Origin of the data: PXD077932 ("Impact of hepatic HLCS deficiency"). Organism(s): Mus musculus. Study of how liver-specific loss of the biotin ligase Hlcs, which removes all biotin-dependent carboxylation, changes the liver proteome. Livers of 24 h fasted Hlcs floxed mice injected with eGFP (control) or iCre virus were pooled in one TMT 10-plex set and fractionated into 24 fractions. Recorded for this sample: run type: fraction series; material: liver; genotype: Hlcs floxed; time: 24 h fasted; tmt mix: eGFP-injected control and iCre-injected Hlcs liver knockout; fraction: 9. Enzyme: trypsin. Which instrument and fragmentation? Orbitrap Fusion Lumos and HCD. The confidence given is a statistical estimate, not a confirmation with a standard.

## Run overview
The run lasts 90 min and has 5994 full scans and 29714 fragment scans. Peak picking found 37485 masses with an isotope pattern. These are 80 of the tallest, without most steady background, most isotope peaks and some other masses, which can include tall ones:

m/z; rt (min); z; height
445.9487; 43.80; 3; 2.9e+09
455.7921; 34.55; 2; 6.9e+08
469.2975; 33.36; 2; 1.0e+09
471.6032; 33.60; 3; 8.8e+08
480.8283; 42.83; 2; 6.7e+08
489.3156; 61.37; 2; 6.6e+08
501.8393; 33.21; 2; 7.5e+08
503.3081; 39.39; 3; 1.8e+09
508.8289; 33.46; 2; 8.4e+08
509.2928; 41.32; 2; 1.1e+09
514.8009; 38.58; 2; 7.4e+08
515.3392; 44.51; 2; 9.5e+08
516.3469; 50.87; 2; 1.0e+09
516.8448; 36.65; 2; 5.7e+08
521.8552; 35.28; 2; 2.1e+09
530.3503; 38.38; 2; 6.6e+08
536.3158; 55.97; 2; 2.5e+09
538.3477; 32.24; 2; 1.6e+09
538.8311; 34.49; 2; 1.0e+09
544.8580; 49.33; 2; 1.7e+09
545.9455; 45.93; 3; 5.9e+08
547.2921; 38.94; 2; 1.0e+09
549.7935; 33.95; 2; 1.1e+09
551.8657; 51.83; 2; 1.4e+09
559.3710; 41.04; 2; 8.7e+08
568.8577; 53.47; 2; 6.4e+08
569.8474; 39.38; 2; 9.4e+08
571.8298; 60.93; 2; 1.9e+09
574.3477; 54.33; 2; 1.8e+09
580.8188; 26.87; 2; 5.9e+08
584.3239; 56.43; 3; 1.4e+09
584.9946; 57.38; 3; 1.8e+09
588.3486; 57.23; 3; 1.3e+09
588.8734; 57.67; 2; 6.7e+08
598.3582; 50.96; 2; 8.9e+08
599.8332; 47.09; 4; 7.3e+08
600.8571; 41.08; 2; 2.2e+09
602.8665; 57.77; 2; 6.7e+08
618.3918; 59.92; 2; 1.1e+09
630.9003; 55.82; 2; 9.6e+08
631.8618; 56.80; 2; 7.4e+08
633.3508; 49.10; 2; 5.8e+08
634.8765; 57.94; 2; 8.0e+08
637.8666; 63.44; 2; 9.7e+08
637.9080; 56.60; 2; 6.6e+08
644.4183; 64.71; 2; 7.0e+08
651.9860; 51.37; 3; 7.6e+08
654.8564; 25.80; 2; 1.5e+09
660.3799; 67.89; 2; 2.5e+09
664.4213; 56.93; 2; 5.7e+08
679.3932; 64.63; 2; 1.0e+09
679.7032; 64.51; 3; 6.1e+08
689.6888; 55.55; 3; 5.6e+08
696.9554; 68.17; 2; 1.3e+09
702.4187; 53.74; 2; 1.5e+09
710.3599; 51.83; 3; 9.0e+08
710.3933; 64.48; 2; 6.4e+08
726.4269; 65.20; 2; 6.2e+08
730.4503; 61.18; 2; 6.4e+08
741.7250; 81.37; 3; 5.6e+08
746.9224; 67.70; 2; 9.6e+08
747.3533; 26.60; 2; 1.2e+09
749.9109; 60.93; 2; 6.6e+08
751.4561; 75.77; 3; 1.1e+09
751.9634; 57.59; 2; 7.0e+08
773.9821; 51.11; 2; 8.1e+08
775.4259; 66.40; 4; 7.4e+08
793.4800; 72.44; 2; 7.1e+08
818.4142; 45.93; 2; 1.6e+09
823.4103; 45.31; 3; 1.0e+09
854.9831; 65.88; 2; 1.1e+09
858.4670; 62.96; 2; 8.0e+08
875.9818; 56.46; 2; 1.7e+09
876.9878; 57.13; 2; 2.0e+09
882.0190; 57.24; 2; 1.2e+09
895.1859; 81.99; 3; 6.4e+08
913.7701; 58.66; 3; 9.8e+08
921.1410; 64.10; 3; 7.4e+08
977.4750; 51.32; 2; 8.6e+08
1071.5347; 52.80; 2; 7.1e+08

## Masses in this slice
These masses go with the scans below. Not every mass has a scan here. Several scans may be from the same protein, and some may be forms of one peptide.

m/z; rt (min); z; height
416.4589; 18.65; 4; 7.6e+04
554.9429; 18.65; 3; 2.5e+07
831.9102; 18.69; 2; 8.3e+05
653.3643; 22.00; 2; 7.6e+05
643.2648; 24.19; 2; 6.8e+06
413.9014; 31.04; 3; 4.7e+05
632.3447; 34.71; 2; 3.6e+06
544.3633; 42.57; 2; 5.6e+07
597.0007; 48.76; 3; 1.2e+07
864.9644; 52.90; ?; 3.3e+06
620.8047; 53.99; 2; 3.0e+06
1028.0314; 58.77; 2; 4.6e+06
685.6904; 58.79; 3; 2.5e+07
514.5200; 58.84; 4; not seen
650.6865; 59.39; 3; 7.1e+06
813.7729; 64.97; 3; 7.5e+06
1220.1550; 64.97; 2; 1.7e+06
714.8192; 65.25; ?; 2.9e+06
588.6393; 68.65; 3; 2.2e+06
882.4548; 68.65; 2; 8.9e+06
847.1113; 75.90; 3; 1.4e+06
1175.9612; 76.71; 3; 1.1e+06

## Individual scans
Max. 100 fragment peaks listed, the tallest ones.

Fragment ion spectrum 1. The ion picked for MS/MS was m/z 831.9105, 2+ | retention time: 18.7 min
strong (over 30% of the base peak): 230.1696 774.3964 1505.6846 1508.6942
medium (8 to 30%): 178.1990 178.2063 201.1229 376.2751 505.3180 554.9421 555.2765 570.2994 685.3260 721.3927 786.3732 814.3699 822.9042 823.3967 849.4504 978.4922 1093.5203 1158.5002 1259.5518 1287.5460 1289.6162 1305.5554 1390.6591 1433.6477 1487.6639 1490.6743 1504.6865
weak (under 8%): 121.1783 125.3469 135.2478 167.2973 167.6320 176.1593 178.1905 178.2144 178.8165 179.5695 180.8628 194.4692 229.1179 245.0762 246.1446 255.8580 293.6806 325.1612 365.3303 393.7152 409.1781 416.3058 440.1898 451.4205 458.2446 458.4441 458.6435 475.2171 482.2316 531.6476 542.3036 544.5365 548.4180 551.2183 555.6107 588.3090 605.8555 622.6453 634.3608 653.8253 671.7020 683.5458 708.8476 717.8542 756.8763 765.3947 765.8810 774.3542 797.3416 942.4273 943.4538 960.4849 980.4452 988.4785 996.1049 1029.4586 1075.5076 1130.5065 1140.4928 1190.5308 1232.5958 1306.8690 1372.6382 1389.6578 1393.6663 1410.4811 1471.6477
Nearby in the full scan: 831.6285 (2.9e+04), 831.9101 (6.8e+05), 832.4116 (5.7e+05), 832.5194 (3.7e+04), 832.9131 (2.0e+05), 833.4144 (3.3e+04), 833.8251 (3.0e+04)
Candidate sequences:
- DLQGRDEQSEEK[TMT6plex] [confident, 99%]
From: Myosin-9 (Myh9, Q8VDD5)
Marked peaks: {"a2": 201.1229, "b2": 229.1179, "intact tag": 230.1696, "int DE": 245.0762, "y1": 376.2751, "y2": 505.3180, "a5": 542.3036, "b5": 570.2994, "y3": 634.3608, "y9++": 653.8253, "b6": 685.3260, "y10-H2O++": 708.8476, "y10++": 717.8542, "y4": 721.3927, "y11-H2O++": 765.3947, "y11-NH3++": 765.8810, "y11++": 774.3964, "a7": 786.3732, "b7-NH3": 797.3416, "b7": 814.3699, "parent-H2O++": 822.9042, "parent-NH3++": 823.3967, "y5": 849.4504, "b8": 942.4273, "y6-H2O": 960.4849, "y6": 978.4922, "b9": 1029.4586, "y7-H2O": 1075.5076, "y7": 1093.5203, "a10": 1130.5065, "b10-H2O": 1140.4928, "b10": 1158.5002, "y8-NH3": 1232.5958, "a11": 1259.5518, "b11": 1287.5460, "y9-NH3": 1289.6162}

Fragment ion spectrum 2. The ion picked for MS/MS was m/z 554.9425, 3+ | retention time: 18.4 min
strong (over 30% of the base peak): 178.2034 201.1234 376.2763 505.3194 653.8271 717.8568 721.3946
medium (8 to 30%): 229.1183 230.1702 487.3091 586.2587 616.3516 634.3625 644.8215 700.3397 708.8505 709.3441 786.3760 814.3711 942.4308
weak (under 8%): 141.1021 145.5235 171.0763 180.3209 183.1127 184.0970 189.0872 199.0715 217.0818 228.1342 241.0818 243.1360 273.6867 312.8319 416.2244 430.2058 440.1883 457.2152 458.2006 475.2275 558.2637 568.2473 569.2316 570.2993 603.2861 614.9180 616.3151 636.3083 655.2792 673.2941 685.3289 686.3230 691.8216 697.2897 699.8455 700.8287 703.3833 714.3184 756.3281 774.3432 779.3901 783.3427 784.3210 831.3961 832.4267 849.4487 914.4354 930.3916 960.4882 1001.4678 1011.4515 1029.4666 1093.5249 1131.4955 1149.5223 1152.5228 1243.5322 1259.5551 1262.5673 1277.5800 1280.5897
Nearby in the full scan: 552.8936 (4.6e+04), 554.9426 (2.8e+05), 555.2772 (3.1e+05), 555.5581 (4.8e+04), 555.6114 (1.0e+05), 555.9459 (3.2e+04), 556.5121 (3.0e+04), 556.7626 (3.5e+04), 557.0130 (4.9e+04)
The same neutral mass as scan 1, at another charge and at about the same time. Recurring here: scan 1's y1, y2, y3, y4, y5, y7, y9++ and y10++.
Candidate sequences:
- DLQGRDEQSEEK[TMT6plex] [confident, 99%]
From: Myosin-9 (Myh9, Q8VDD5)
Marked peaks: {"int SE-CO": 189.0872, "int SE-H2O": 199.0715, "a2": 201.1234, "int SE": 217.0818, "b2": 229.1183, "intact tag": 230.1702, "y1": 376.2763, "y5-H2O++": 416.2244, "int QGRD": 457.2152, "int GRDE": 458.2006, "y2-H2O": 487.3091, "y2": 505.3194, "b5": 570.2993, "y8-H2O++": 616.3151, "y3-H2O": 616.3516, "y3": 634.3625, "y9-H2O++": 644.8215, "y9++": 653.8271, "b6": 685.3289, "y4-H2O": 703.3833, "y10-H2O++": 708.8505, "y10-NH3++": 709.3441, "y10++": 717.8568, "y4": 721.3946, "a7": 786.3760, "b7": 814.3711, "y5-NH3": 832.4267, "y5": 849.4487, "a8": 914.4354, "b8": 942.4308, "y6-H2O": 960.4882, "a9": 1001.4678, "b9-H2O": 1011.4515, "b9": 1029.4666, "y7": 1093.5249}

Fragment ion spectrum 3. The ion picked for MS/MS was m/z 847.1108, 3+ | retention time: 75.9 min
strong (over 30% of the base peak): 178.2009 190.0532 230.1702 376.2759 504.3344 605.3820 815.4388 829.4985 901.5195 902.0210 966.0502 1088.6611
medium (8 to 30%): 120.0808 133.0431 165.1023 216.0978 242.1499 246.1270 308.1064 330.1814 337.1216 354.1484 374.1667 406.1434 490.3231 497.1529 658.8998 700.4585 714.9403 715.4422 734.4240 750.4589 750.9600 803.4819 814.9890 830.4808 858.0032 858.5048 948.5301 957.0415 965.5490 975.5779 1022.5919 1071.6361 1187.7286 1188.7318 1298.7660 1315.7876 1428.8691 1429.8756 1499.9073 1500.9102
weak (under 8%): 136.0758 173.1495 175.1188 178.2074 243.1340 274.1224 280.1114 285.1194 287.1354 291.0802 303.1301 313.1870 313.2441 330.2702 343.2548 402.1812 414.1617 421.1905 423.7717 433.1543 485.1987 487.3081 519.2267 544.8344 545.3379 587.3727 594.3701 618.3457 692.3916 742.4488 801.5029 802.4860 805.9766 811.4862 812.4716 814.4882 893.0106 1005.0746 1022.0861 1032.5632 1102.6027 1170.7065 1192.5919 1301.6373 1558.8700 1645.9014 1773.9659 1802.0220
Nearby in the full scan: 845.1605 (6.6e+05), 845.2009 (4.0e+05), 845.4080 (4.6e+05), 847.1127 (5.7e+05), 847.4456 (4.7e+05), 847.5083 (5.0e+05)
Candidate sequences:
- [Acetyl]-M[Oxidation]FC[Carbamidomethyl]LQSSQALQVLENSLRK[TMT6plex] [confident, 99%]
From: Glycine N-acyltransferase-like protein Keg1 (Keg1, Q9DCY0)
Marked peaks: {"imm(F)": 120.0808, "imm(C(cam))": 133.0431, "b1": 190.0532, "intact tag": 230.1702, "int QSS-H2O": 285.1194, "int SQA": 287.1354, "int QSS": 303.1301, "int QAL": 313.1870, "b2": 337.1216, "int SSQA": 374.1667, "y1": 376.2759, "int C[Carbamidomethyl]LQ": 402.1812, "int FC[Carbamidomethyl]L": 421.1905, "y5++": 423.7717, "b3-CH4SO": 433.1543, "b3": 497.1529, "y7++": 544.8344, "y7++ 13C": 545.3379, "y8++": 594.3701, "y10++": 714.9403, "y10++ 13C": 715.4422, "y11++": 750.4589, "y11++ 13C": 750.9600, "y12-NH3++": 805.9766, "y12++": 814.4882, "y13++": 858.0032, "y13++ 13C": 858.5048, "y14-NH3++": 893.0106, "y14++": 901.5195, "y15-NH3++": 957.0415, "y15++": 965.5490, "y15++ 13C": 966.0502, "y6": 975.5779, "y16++": 1022.0861, "y7-NH3": 1071.6361, "y7": 1088.6611, "y8-NH3": 1170.7065, "y8": 1187.7286, "y8 13C": 1188.7318, "y9-NH3": 1298.7660, "y9": 1315.7876, "y10": 1428.8691, "y10 13C": 1429.8756, "y11": 1499.9073, "y11 13C": 1500.9102, "y14": 1802.0220}

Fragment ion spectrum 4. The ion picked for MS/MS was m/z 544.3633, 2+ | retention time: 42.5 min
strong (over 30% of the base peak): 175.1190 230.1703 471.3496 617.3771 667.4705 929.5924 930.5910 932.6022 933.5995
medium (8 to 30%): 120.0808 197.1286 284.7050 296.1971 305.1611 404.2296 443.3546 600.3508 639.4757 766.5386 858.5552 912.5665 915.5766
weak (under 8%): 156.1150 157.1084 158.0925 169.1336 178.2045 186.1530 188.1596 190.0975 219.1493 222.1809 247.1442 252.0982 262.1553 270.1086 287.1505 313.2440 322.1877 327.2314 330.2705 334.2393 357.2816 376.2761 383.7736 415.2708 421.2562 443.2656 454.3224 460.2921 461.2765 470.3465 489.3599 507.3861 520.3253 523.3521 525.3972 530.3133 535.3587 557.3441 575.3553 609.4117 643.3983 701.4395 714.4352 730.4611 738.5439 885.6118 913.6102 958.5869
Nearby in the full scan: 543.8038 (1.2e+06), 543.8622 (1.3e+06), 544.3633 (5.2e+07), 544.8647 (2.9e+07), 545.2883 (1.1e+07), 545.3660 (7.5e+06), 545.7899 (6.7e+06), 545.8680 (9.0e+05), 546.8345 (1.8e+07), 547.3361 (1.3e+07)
Candidate sequences:
- [TMT6plex]-KIPVVFR [tentative, 60%]
- K[TMT6plex]IPVVFR [doubtful, 30%]
From: S-formylglutathione hydrolase (Esd, Q9R0P3)
Marked peaks (first sequence): {"imm(F)": 120.0808, "y1-H2O": 157.1084, "y1-NH3": 158.0925, "int PV-CO": 169.1336, "y1": 175.1190, "int PV": 197.1286, "int VF-CO": 219.1493, "intact tag": 230.1703, "int VF": 247.1442, "int PVV": 296.1971, "y2-NH3": 305.1611, "y2": 322.1877, "a1": 330.2705, "b4++": 334.2393, "b5++": 383.7736, "y3-NH3": 404.2296, "y3": 421.2562, "int PVVF": 443.2656, "a2": 443.3546, "b2-NH3": 454.3224, "b2": 471.3496, "y4": 520.3253, "parent-H2O++": 535.3587, "y5-NH3": 600.3508, "y5": 617.3771, "a4": 639.4757, "b4": 667.4705, "y6": 730.4611, "a5": 738.5439, "b5": 766.5386, "a6": 885.6118, "b6": 913.6102}

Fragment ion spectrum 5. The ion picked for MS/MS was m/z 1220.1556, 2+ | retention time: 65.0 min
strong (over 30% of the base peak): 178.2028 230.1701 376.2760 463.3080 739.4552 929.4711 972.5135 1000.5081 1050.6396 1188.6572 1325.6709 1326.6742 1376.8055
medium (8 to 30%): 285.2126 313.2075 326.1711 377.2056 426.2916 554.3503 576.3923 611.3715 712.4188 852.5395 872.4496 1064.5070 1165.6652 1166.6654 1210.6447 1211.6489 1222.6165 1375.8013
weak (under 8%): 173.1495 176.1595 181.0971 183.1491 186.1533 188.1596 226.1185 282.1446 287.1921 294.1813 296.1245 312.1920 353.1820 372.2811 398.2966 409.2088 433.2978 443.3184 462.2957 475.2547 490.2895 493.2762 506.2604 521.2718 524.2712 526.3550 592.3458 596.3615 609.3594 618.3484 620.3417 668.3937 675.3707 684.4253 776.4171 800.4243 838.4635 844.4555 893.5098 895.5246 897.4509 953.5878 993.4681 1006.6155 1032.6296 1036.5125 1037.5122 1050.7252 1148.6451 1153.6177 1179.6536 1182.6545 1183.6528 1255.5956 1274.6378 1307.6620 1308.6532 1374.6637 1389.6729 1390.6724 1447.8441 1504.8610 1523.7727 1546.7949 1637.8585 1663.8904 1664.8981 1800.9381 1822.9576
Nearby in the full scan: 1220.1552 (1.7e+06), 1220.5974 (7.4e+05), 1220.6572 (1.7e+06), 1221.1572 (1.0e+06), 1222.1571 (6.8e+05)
Candidate sequences:
- [TMT6plex]-M[Oxidation]LQGTC[Carbamidomethyl]GAPIDPTIYLSK[TMT6plex] [confident, 99%]
From: Cytochrome P450 2A12 (Cyp2a12, P56593)
Marked peaks: {"int GAP": 226.1185, "intact tag": 230.1701, "int PTI-H2O": 294.1813, "int PTI": 312.1920, "int PID": 326.1711, "y1": 376.2760, "b1": 377.2056, "b2-CH4SO": 426.2916, "a2": 462.2957, "y2": 463.3080, "int PTIY": 475.2547, "b2": 490.2895, "int PIDPT": 524.2712, "b3-CH4SO": 554.3503, "y3": 576.3923, "b4-CH4SO": 611.3715, "b3": 618.3484, "b4": 675.3707, "b5-CH4SO": 712.4188, "y4": 739.4552, "b5": 776.4171, "y5": 852.5395, "b6-CH4SO": 872.4496, "b7-CH4SO": 929.4711, "y6": 953.5878, "b7": 993.4681, "b8-CH4SO": 1000.5081, "y7-H2O": 1032.6296, "a8": 1036.5125, "a8 13C": 1037.5122, "y7": 1050.6396, "b8": 1064.5070, "y8-NH3": 1148.6451, "y8": 1165.6652, "y8 13C": 1166.6654, "b10-CH4SO": 1210.6447, "parent-NH3++": 1211.6489, "b10": 1274.6378, "b11-CH4SO": 1325.6709, "b11-CH4SO 13C": 1326.6742, "y10": 1375.8013, "b11": 1389.6729, "b11 13C": 1390.6724, "b13-CH4SO": 1523.7727, "y13": 1663.8904}

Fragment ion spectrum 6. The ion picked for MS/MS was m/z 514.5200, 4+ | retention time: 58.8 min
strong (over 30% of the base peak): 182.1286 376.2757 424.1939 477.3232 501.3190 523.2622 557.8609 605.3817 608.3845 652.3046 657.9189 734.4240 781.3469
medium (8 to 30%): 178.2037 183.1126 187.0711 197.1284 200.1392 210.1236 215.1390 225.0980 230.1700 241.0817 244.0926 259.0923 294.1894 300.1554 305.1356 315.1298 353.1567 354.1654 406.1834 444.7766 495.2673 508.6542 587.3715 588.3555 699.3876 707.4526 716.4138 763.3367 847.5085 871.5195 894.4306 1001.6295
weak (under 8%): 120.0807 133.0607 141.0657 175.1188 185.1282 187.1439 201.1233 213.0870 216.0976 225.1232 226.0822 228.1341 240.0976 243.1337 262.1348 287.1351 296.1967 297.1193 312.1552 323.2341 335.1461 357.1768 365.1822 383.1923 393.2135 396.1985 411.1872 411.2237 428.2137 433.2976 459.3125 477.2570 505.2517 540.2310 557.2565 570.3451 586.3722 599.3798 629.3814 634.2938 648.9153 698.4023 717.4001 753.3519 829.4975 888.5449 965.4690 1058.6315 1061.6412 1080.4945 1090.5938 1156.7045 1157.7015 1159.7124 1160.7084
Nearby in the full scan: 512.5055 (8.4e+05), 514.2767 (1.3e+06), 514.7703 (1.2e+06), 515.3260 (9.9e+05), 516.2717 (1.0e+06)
Candidate sequences:
- HSQAVEELADQLEQTK[TMT6plex] [confident, 99%]
From: Myosin-9 (Myh9, Q8VDD5)
Marked peaks: {"int LA": 185.1282, "int AD": 187.0711, "int EL-CO": 215.1390, "int SQ": 216.0976, "b2": 225.0980, "int EL-H2O": 225.1232, "intact tag": 230.1700, "int EE-H2O": 241.0817, "int EL": 243.1337, "int DQ": 244.0926, "int EE": 259.0923, "b5++": 262.1348, "int SQA": 287.1351, "y3-H2O++": 294.1894, "int AVE": 300.1554, "int ADQ": 315.1298, "b3-H2O": 335.1461, "b3": 353.1567, "int DQL": 357.1768, "y1": 376.2757, "a4": 396.1985, "b4-H2O": 406.1834, "b4": 424.1939, "int QAVE": 428.2137, "y2-H2O": 459.3125, "y2": 477.3232, "a5": 495.2673, "b5-H2O": 505.2517, "b5": 523.2622, "y3-H2O": 587.3715, "y3-NH3": 588.3555, "y3": 605.3817, "b6-H2O": 634.2938, "b6": 652.3046, "y4-H2O": 716.4138, "y4-NH3": 717.4001, "y4": 734.4240, "a7": 753.3519, "b7-H2O": 763.3367, "b7": 781.3469, "y5-H2O": 829.4975, "y5": 847.5085, "b8": 894.4306, "b9": 965.4690, "b10": 1080.4945, "y7": 1090.5938}

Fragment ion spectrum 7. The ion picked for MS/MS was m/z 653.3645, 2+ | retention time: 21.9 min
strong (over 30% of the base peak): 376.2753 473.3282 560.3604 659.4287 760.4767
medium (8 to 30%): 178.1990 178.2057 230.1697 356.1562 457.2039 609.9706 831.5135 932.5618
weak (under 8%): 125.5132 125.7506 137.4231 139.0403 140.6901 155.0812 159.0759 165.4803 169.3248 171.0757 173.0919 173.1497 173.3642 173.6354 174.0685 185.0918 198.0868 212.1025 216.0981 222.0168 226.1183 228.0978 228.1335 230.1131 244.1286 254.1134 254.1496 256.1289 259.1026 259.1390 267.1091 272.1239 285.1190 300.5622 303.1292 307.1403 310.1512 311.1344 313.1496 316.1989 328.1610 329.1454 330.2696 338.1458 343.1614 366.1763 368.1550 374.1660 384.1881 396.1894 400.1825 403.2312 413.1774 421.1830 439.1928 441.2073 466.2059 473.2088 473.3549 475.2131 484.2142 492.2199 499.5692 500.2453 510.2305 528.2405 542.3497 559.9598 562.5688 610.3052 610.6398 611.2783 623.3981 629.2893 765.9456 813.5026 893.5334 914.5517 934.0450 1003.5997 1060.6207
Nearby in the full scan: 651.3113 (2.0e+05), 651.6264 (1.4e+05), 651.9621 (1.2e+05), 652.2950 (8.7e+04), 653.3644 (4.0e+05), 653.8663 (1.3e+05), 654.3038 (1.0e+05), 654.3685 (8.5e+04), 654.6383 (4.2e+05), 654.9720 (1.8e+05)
Candidate sequences:
- SGTGATATVSPK[TMT6plex] [confident, 99%]
From: Actin-histidine N-methyltransferase (Setd3, Q91WC0)
Marked peaks: {"int AT-H2O": 155.0812, "int GT": 159.0759, "int AT": 173.0919, "int SP": 185.0918, "int GTG-H2O": 198.0868, "int TGA-H2O": 212.1025, "int GTG": 216.0981, "int ATA-H2O": 226.1183, "b3-H2O": 228.0978, "int TGA": 230.1131, "intact tag": 230.1697, "int ATA": 244.1286, "b4-H2O": 285.1190, "b4": 303.1292, "b5-H2O": 356.1562, "b5": 374.1660, "y1": 376.2753, "b6-H2O": 457.2039, "y2": 473.3282, "b6": 475.2131, "b7-H2O": 528.2405, "y3-H2O": 542.3497, "y3": 560.3604, "b8-H2O": 629.2893, "y4": 659.4287, "y5": 760.4767, "y6-H2O": 813.5026, "y6": 831.5135, "y7-H2O": 914.5517, "y7": 932.5618, "y8": 1003.5997, "y9": 1060.6207}

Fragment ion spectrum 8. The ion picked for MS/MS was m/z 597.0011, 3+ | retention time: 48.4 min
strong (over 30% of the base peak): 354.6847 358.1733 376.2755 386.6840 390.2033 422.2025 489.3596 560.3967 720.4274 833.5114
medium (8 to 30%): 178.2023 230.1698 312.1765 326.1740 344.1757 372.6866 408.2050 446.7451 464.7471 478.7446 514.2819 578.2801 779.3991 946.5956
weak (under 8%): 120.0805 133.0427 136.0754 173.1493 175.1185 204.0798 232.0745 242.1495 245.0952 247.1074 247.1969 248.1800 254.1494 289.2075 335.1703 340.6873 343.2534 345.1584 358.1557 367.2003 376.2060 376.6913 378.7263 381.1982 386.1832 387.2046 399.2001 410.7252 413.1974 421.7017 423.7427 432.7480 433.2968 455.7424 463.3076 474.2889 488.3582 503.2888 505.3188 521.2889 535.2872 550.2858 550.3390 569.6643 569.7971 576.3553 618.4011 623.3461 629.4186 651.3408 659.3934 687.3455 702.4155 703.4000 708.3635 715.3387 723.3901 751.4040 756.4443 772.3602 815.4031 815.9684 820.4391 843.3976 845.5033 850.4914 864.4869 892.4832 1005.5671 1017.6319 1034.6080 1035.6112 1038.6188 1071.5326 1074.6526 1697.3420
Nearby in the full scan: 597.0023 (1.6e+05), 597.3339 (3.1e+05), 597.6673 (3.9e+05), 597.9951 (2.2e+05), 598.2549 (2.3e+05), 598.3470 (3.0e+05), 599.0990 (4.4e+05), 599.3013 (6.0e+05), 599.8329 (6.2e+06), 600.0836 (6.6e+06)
Candidate sequences:
- [TMT6plex]-SM[Oxidation]GGHGALIC[Carbamidomethyl]ALK[TMT6plex] [confident, 99%]
From: S-formylglutathione hydrolase (Esd, Q9R0P3)
Marked peaks: {"imm(C(cam))": 133.0427, "int C[Carbamidomethyl]A-CO": 204.0798, "intact tag": 230.1698, "int C[Carbamidomethyl]A": 232.0745, "int GAL": 242.1495, "a1": 289.2075, "int IC[Carbamidomethyl]A": 345.1584, "b5++": 358.1733, "y1": 376.2755, "b6++": 386.6840, "int LIC[Carbamidomethyl]": 387.2046, "b7-H2O++": 413.1974, "b7++": 422.2025, "b8++": 478.7446, "y2": 489.3596, "b4-CH4SO": 514.2819, "b9++": 535.2872, "a4": 550.2858, "y3": 560.3967, "b4": 578.2801, "b5-CH4SO": 651.3408, "a5": 687.3455, "y4-H2O": 702.4155, "y4-NH3": 703.4000, "b6-CH4SO": 708.3635, "b5": 715.3387, "y4": 720.4274, "b6": 772.3602, "b7-CH4SO": 779.3991, "a7": 815.4031, "y5": 833.5114, "b7": 843.3976, "b8-CH4SO": 892.4832, "y6": 946.5956, "b9-CH4SO": 1005.5671, "y7": 1017.6319, "y8": 1074.6526}

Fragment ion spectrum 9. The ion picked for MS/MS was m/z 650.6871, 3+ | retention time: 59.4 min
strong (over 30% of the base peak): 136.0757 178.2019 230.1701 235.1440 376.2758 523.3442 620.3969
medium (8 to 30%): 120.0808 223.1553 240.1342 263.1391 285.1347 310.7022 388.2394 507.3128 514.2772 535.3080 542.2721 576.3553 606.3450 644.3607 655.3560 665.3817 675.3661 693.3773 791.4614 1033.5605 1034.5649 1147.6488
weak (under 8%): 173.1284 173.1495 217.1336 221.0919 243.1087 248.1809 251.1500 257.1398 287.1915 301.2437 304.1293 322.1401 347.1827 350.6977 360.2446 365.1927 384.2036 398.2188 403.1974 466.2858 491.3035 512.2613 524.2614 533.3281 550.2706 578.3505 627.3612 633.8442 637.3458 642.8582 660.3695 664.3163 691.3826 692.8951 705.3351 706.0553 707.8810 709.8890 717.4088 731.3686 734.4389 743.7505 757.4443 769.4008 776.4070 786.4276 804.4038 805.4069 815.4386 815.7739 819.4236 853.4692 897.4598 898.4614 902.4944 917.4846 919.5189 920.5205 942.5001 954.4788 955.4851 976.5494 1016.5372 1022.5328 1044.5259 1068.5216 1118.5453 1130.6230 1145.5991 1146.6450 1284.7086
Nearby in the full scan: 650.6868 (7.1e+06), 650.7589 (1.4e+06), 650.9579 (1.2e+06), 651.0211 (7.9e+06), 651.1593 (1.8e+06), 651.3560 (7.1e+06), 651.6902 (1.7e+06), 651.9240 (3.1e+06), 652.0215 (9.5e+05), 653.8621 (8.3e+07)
Candidate sequences:
- VYGTVFHINQGNPFK[TMT6plex] [confident, 99%]
From: Glycine N-acyltransferase-like protein Keg1 (Keg1, Q9DCY0)
Marked peaks: {"imm(F)": 120.0808, "imm(Y)": 136.0757, "int YG": 221.0919, "int HI-CO": 223.1553, "intact tag": 230.1701, "a2": 235.1440, "int NQ": 243.1087, "int HI": 251.1500, "int FH-CO": 257.1398, "b2": 263.1391, "int FH": 285.1347, "int YGT-H2O": 304.1293, "y3++": 310.7022, "int YGT": 322.1401, "int HIN": 365.1927, "y1": 376.2758, "int VFH": 384.2036, "int FHI": 398.2188, "b4-H2O": 403.1974, "int FHIN": 512.2613, "y2": 523.3442, "y3": 620.3969, "y9-NH3++": 633.8442, "y4-NH3": 717.4088, "y4": 734.4389, "a7": 776.4070, "y5": 791.4614, "b7": 804.4038, "y6-NH3": 902.4944, "b8": 917.4846, "y6": 919.5189, "y7-NH3": 1016.5372, "y7": 1033.5605, "y7 13C": 1034.5649, "y8": 1146.6450, "y8 13C": 1147.6488}

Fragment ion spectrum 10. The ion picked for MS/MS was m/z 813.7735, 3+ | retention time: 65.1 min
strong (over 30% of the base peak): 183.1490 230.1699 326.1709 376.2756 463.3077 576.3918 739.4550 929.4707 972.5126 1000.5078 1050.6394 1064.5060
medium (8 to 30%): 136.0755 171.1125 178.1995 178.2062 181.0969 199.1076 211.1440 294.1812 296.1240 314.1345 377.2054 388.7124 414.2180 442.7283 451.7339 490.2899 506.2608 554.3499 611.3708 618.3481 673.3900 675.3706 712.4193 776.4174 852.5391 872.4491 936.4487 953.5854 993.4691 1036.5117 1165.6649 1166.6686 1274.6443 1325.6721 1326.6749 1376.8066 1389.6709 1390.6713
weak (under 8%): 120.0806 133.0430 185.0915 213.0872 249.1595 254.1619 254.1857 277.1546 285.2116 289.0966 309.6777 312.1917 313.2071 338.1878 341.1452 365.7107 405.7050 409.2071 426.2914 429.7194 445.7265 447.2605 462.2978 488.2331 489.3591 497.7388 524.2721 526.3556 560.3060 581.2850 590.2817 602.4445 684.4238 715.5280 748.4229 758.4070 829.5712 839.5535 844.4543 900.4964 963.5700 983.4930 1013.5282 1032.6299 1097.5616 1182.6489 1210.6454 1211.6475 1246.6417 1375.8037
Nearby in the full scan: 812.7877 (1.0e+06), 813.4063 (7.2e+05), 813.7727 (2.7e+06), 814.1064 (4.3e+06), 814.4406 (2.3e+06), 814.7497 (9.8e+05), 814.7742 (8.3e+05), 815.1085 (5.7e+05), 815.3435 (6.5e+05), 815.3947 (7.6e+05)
Same neutral mass as scan 5, at another charge and at about the same time. Recurring here: that scan's y2, y3, y4, y5, y6, y7, y8 and y10.
Candidate sequences:
- [TMT6plex]-M[Oxidation]LQGTC[Carbamidomethyl]GAPIDPTIYLSK[TMT6plex] [confident, 99%]
From: Cytochrome P450 2A12 (Cyp2a12, P56593)
Marked peaks: {"imm(C(cam))": 133.0430, "imm(Y)": 136.0755, "int PT-CO": 171.1125, "int PT-H2O": 181.0969, "int PI-CO": 183.1490, "int DP-CO": 185.0915, "int PT": 199.1076, "int PI": 211.1440, "int DP": 213.0872, "intact tag": 230.1699, "int IY-CO": 249.1595, "int IY": 277.1546, "int C[Carbamidomethyl]GA": 289.0966, "int PTI-H2O": 294.1812, "int DPT-H2O": 296.1240, "int PTI": 312.1917, "int DPT": 314.1345, "int PID": 326.1709, "y1": 376.2756, "b1": 377.2054, "b2-CH4SO": 426.2914, "a2": 462.2978, "y2": 463.3077, "b2": 490.2899, "int PIDPT": 524.2721, "b3-CH4SO": 554.3499, "y3": 576.3918, "b4-CH4SO": 611.3708, "b3": 618.3481, "b4": 675.3706, "b5-CH4SO": 712.4193, "y4": 739.4550, "a5": 748.4229, "b5-H2O": 758.4070, "b5": 776.4174, "y5": 852.5391, "b6-CH4SO": 872.4491, "b7-CH4SO": 929.4707, "b6": 936.4487, "y6": 953.5854, "b7": 993.4691, "b8-CH4SO": 1000.5078, "y7-H2O": 1032.6299, "a8": 1036.5117, "y7": 1050.6394, "b8": 1064.5060, "b9-CH4SO": 1097.5616, "y8": 1165.6649, "y8 13C": 1166.6686, "b10-CH4SO": 1210.6454, "b10-CH4SO 13C": 1211.6475, "a10": 1246.6417, "b10": 1274.6443, "b11-CH4SO": 1325.6721, "b11-CH4SO 13C": 1326.6749, "y10": 1375.8037, "y10 13C": 1376.8066, "b11": 1389.6709, "b11 13C": 1390.6713}

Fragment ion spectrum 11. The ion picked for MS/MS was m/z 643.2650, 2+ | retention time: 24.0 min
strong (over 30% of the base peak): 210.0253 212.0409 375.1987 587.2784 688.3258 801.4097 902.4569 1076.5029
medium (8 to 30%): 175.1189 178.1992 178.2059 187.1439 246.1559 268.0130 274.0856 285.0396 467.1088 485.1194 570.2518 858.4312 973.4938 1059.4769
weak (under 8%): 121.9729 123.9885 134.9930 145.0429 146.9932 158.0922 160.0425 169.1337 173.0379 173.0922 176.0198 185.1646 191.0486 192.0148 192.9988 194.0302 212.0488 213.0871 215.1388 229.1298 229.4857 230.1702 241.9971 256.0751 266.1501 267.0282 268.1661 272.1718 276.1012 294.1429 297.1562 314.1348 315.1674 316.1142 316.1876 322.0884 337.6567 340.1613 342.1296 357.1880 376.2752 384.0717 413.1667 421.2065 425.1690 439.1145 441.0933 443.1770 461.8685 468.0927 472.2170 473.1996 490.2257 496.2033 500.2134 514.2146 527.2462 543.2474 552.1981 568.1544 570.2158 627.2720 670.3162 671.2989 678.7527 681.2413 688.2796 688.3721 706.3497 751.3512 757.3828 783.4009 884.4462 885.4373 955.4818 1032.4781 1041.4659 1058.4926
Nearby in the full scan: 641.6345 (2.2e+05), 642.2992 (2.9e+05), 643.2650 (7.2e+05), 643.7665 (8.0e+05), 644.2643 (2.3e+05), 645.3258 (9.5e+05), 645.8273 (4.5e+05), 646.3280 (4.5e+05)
Candidate sequences: no reliable match

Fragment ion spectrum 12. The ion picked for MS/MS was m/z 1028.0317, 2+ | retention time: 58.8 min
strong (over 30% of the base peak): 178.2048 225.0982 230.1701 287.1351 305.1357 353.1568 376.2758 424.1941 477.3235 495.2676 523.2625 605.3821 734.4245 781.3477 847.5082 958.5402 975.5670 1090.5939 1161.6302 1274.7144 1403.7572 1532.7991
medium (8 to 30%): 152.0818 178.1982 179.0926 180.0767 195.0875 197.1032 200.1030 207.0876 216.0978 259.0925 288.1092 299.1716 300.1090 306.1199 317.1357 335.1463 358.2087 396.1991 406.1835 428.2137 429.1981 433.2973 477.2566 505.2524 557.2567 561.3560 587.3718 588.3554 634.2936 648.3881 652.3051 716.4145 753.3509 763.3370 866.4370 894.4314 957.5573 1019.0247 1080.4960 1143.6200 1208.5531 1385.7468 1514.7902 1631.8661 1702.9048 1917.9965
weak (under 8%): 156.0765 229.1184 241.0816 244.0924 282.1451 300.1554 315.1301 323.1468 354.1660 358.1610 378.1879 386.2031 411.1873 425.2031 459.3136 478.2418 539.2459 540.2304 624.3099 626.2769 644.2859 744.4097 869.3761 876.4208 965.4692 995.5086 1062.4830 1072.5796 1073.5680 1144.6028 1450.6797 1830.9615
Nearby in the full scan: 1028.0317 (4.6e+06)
Same neutral mass as scan 6, at another charge and at about the same time. Recurring here: scan 6's b9, b10, y1, y2, y3, y4, y5 and y7.
Candidate sequences:
- HSQAVEELADQLEQTK[TMT6plex] [confident, 99%]
From: Myosin-9 (Myh9, Q8VDD5)
Marked peaks: {"a2": 197.1032, "int QA": 200.1030, "b2-H2O": 207.0876, "int SQ": 216.0978, "b2": 225.0982, "int VE": 229.1184, "intact tag": 230.1701, "int EE-H2O": 241.0816, "int DQ": 244.0924, "int EE": 259.0925, "int AVE-H2O": 282.1451, "int SQA": 287.1351, "int QAV": 299.1716, "int AVE": 300.1554, "int ADQ": 315.1301, "b3-H2O": 335.1463, "b3": 353.1568, "int VEE": 358.1610, "y1": 376.2758, "int SQAV": 386.2031, "a4": 396.1991, "b4-H2O": 406.1835, "b4": 424.1941, "int QAVE": 428.2137, "int AVEE": 429.1981, "y2-H2O": 459.3136, "y2": 477.3235, "a5": 495.2676, "b5-H2O": 505.2524, "b5": 523.2625, "y3-H2O": 587.3718, "y3-NH3": 588.3554, "y3": 605.3821, "a6": 624.3099, "b6-H2O": 634.2936, "b6": 652.3051, "y4-H2O": 716.4145, "y4": 734.4245, "a7": 753.3509, "b7-H2O": 763.3370, "b7": 781.3477, "y5": 847.5082, "a8": 866.4370, "b8-H2O": 876.4208, "b8": 894.4314, "y6-H2O": 957.5573, "y6-NH3": 958.5402, "b9": 965.4692, "y6": 975.5670, "parent-H2O++": 1019.0247, "b10-H2O": 1062.4830, "y7-H2O": 1072.5796, "y7-NH3": 1073.5680, "b10": 1080.4960, "y7": 1090.5939, "y8-H2O": 1143.6200, "y8-NH3": 1144.6028, "y8": 1161.6302, "b11": 1208.5531, "y9": 1274.7144, "y10-H2O": 1385.7468, "y10": 1403.7572, "b13": 1450.6797, "y11-H2O": 1514.7902, "y11": 1532.7991, "y12": 1631.8661, "y13": 1702.9048, "y14": 1830.9615, "y15": 1917.9965}

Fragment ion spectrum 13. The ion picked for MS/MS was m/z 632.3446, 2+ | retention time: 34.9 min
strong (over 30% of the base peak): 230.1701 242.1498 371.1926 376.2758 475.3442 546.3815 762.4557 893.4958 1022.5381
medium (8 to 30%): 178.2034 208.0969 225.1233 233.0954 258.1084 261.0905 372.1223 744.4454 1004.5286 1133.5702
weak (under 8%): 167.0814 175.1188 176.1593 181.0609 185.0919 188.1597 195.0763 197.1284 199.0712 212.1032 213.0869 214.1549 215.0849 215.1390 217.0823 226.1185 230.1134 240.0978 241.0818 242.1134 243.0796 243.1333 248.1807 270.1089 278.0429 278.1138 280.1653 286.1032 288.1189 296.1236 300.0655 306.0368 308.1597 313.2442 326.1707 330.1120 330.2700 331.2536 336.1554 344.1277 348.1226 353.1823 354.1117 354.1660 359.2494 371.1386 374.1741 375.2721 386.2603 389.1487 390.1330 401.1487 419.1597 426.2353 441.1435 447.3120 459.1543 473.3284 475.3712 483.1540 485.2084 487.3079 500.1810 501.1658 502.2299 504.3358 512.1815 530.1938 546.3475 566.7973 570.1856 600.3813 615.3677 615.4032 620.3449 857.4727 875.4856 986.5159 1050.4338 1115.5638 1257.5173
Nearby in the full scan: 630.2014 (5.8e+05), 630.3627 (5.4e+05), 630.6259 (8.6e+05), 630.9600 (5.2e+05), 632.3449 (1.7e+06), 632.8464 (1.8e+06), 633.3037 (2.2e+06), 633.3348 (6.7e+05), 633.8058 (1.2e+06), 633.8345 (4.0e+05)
Candidate sequences:
- LQEMESAVK[TMT6plex] [confident, 99%]
From: Myosin-9 (Myh9, Q8VDD5)
Marked peaks: {"int ES-H2O": 199.0712, "a2": 214.1549, "int ES": 217.0823, "b2-NH3": 225.1233, "int QE-CO": 230.1134, "intact tag": 230.1701, "int EM-CO": 233.0954, "int QE-H2O": 240.0978, "b2": 242.1498, "int EM-H2O": 243.0796, "int QE": 258.1084, "int EM": 261.0905, "int ESA-H2O": 270.1089, "int ESA": 288.1189, "int MES-H2O": 330.1120, "int MES": 348.1226, "b3-H2O": 353.1823, "b3-NH3": 354.1660, "y1-NH3": 359.2494, "int QEM-H2O": 371.1386, "b3": 371.1926, "int EME-H2O": 372.1223, "y1": 376.2758, "int QEM": 389.1487, "int EME": 390.1330, "int MESA": 419.1597, "y2": 475.3442, "b4-NH3": 485.2084, "b4": 502.2299, "y3": 546.3815, "y8-H2O++": 566.7973, "y4-H2O": 615.4032, "y5-H2O": 744.4454, "y5": 762.4557, "y6-H2O": 875.4856, "y6": 893.4958, "y7-H2O": 1004.5286, "y7": 1022.5381, "y8-NH3": 1133.5702}

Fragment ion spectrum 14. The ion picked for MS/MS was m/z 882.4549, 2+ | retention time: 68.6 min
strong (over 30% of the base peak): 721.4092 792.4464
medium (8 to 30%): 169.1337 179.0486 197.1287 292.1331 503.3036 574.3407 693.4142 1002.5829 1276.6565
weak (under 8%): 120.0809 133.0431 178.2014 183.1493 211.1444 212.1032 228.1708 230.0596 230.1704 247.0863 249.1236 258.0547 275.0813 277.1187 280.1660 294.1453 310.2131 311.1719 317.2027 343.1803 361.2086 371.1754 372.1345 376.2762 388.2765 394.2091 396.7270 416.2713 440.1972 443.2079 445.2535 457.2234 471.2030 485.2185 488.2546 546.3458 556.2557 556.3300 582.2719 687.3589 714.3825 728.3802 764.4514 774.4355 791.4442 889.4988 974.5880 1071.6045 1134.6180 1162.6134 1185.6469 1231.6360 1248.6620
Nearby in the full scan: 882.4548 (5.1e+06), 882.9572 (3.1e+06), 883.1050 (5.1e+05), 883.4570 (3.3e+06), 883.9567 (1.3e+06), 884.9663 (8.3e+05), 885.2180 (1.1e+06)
Candidate sequences:
- [TMT6plex]-SVSAFAPIC[Carbamidomethyl]NPVLC[Carbamidomethyl] [confident, 99%]
From: S-formylglutathione hydrolase (Esd, Q9R0P3)
Marked peaks: {"imm(F)": 120.0809, "imm(C(cam))": 133.0431, "int PV-CO": 169.1337, "y1": 179.0486, "int PI-CO": 183.1493, "int PV": 197.1287, "int PI": 211.1444, "int NP": 212.1032, "intact tag": 230.1704, "int C[Carbamidomethyl]N-CO": 247.0863, "int C[Carbamidomethyl]N": 275.0813, "y2": 292.1331, "int PVL": 310.2131, "int NPV": 311.1719, "b1": 317.2027, "int PIC[Carbamidomethyl]": 371.1754, "int C[Carbamidomethyl]NP": 372.1345, "a2": 388.2765, "b2": 416.2713, "int C[Carbamidomethyl]NPV": 471.2030, "int PIC[Carbamidomethyl]N": 485.2185, "y4": 488.2546, "b3": 503.3036, "a4": 546.3458, "b4-H2O": 556.3300, "b4": 574.3407, "int PIC[Carbamidomethyl]NP": 582.2719, "a5": 693.4142, "b5": 721.4092, "a6": 764.4514, "b6-H2O": 774.4355, "b6": 792.4464, "b7": 889.4988, "a8": 974.5880, "b8": 1002.5829, "a9": 1134.6180, "b9": 1162.6134, "a10": 1248.6620, "b10": 1276.6565}

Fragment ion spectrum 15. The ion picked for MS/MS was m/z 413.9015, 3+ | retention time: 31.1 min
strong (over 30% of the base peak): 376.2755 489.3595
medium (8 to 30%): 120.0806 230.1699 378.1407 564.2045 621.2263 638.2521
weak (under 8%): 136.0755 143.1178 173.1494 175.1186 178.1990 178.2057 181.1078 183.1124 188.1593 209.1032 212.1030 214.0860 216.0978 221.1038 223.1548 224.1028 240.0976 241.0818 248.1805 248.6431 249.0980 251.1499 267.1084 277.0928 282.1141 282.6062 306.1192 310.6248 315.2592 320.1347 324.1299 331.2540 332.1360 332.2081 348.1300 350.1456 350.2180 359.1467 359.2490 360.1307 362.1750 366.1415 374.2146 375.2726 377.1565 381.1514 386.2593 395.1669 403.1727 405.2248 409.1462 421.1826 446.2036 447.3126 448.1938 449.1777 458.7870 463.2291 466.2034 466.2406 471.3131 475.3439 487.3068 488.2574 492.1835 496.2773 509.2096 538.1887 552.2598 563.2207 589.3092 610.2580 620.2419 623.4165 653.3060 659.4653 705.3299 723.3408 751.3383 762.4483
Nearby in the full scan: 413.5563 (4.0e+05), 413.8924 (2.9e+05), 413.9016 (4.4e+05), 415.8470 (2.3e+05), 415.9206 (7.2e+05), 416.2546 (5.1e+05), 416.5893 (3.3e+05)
Candidate sequences:
- QEHADGLLK[TMT6plex] [confident, 99%]
From: Probable ATP-dependent RNA helicase DDX46 (Ddx46, Q569Z5)
Marked peaks: {"int HA-CO": 181.1078, "int HA": 209.1032, "intact tag": 230.1699, "b2-H2O": 240.0976, "b2-NH3": 241.0818, "int EH-H2O": 249.0980, "int EH": 267.1084, "b5-H2O++": 282.1141, "b5-NH3++": 282.6062, "b6-H2O++": 310.6248, "int HAD": 324.1299, "y1-NH3": 359.2490, "y1": 376.2755, "b3-H2O": 377.1565, "b3-NH3": 378.1407, "int HADG": 381.1514, "b3": 395.1669, "b4-H2O": 448.1938, "b4-NH3": 449.1777, "b4": 466.2034, "y2": 489.3595, "b5-H2O": 563.2207, "b5-NH3": 564.2045, "a6": 610.2580, "b6-H2O": 620.2419, "b6-NH3": 621.2263, "b6": 638.2521, "y4": 659.4653, "a7": 723.3408, "b7": 751.3383}

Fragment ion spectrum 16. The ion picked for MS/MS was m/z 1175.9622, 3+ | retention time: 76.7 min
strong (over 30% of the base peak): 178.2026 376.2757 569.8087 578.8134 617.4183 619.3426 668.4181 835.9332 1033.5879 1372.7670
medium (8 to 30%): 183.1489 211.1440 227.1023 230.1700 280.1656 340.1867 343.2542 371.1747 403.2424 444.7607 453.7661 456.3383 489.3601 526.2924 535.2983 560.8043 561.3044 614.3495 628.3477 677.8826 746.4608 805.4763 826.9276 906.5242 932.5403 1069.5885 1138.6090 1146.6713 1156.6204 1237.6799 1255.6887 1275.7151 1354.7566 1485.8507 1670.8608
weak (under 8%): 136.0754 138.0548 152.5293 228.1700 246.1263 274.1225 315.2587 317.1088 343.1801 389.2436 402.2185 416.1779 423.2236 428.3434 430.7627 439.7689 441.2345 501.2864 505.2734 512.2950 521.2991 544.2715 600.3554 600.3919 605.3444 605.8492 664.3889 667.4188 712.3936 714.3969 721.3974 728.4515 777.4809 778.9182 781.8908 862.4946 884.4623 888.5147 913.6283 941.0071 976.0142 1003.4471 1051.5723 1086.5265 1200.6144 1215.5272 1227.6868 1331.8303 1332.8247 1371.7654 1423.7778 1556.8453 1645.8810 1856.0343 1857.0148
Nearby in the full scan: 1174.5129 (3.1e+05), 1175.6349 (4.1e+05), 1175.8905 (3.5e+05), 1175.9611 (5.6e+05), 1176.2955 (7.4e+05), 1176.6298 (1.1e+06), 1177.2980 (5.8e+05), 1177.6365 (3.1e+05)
Candidate sequences:
- [TMT6plex]-LLPDHTYSVVSGGDPLC[Carbamidomethyl]IPELTWEQLK[TMT6plex] [confident, 99%]
From: Presequence protease, mitochondrial (Pitrm1, Q8K411)
Marked peaks: {"imm(Y)": 136.0754, "int LP-CO": 183.1489, "int LP": 211.1440, "int PE": 227.1023, "intact tag": 230.1700, "int LC[Carbamidomethyl]-CO": 246.1263, "int LC[Carbamidomethyl]": 274.1225, "a1": 315.2587, "int SGGD": 317.1088, "int IPE": 340.1867, "b1": 343.2542, "int PLC[Carbamidomethyl]": 371.1747, "y1": 376.2757, "b5++": 403.2424, "a2": 428.3434, "int PELT": 441.2345, "b6-H2O++": 444.7607, "b6++": 453.7661, "b2": 456.3383, "y2": 489.3601, "b7-H2O++": 526.2924, "b7++": 535.2983, "b8-H2O++": 569.8087, "b8++": 578.8134, "y3-NH3": 600.3919, "y3": 617.4183, "b9-H2O++": 619.3426, "b9++": 628.3477, "b4": 668.4181, "b10++": 677.8826, "b11-H2O++": 712.3936, "b11++": 721.3974, "y4-H2O": 728.4515, "y4": 746.4608, "a5": 777.4809, "b5": 805.4763, "b14-H2O++": 826.9276, "b14++": 835.9332, "b15++": 884.4623, "b6-H2O": 888.5147, "b6": 906.5242, "y5": 932.5403, "b16++": 941.0071, "y6": 1033.5879, "b7-H2O": 1051.5723, "b7": 1069.5885, "b8-H2O": 1138.6090, "y7": 1146.6713, "b8": 1156.6204, "a9": 1227.6868, "b9-H2O": 1237.6799, "b9": 1255.6887, "y8": 1275.7151, "b10": 1354.7566, "y9": 1372.7670, "b11-H2O": 1423.7778, "y10": 1485.8507, "y11": 1645.8810, "b14": 1670.8608, "y13": 1856.0343}

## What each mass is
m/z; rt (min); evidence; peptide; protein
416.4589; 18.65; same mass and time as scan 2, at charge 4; DLQGRDEQSEEK[TMT6plex]; Myh9
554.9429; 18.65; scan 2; DLQGRDEQSEEK[TMT6plex]; Myh9
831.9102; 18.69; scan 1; DLQGRDEQSEEK[TMT6plex]; Myh9
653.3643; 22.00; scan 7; SGTGATATVSPK[TMT6plex]; Setd3
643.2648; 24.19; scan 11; unknown; -
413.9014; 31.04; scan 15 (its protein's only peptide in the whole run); QEHADGLLK[TMT6plex]; Ddx46 (rests on one peptide)
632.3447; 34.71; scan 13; LQEMESAVK[TMT6plex]; Myh9
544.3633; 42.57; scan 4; [TMT6plex]-KIPVVFR (site uncertain); Esd
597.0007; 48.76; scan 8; [TMT6plex]-SM[Oxidation]GGHGALIC[Carbamidomethyl]ALK[TMT6plex]; Esd
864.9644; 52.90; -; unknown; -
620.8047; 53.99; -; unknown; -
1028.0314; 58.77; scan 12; HSQAVEELADQLEQTK[TMT6plex]; Myh9
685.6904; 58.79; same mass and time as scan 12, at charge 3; HSQAVEELADQLEQTK[TMT6plex]; Myh9
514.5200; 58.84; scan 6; HSQAVEELADQLEQTK[TMT6plex]; Myh9
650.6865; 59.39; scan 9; VYGTVFHINQGNPFK[TMT6plex]; Keg1
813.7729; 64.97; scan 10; [TMT6plex]-M[Oxidation]LQGTC[Carbamidomethyl]GAPIDPTIYLSK[TMT6plex]; Cyp2a12
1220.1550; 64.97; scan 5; [TMT6plex]-M[Oxidation]LQGTC[Carbamidomethyl]GAPIDPTIYLSK[TMT6plex]; Cyp2a12
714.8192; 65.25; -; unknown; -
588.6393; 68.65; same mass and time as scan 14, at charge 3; [TMT6plex]-SVSAFAPIC[Carbamidomethyl]NPVLC[Carbamidomethyl]; Esd
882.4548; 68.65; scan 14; [TMT6plex]-SVSAFAPIC[Carbamidomethyl]NPVLC[Carbamidomethyl]; Esd
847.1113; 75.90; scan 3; [Acetyl]-M[Oxidation]FC[Carbamidomethyl]LQSSQALQVLENSLRK[TMT6plex]; Keg1
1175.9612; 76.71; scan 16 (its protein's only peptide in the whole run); [TMT6plex]-LLPDHTYSVVSGGDPLC[Carbamidomethyl]IPELTWEQLK[TMT6plex]; Pitrm1 (rests on one peptide)

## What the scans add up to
- Scans 1, 2, 6, 12 and 13: 3 peptides of Myosin-9 (Myh9, Q8VDD5). These scans cover residues 1194-1209, 1572-1583 and 1794-1802 of its 1960 residues.
- Scans 3 and 9: 2 peptides of Glycine N-acyltransferase-like protein Keg1 (Keg1, Q9DCY0). These scans cover residues 1-19 and 27-41 of its 295 residues.
- Scans 4, 8 and 14: 3 peptides of S-formylglutathione hydrolase (Esd, Q9R0P3). These scans cover residues 149-161, 168-181 and 247-253 of its 282 residues.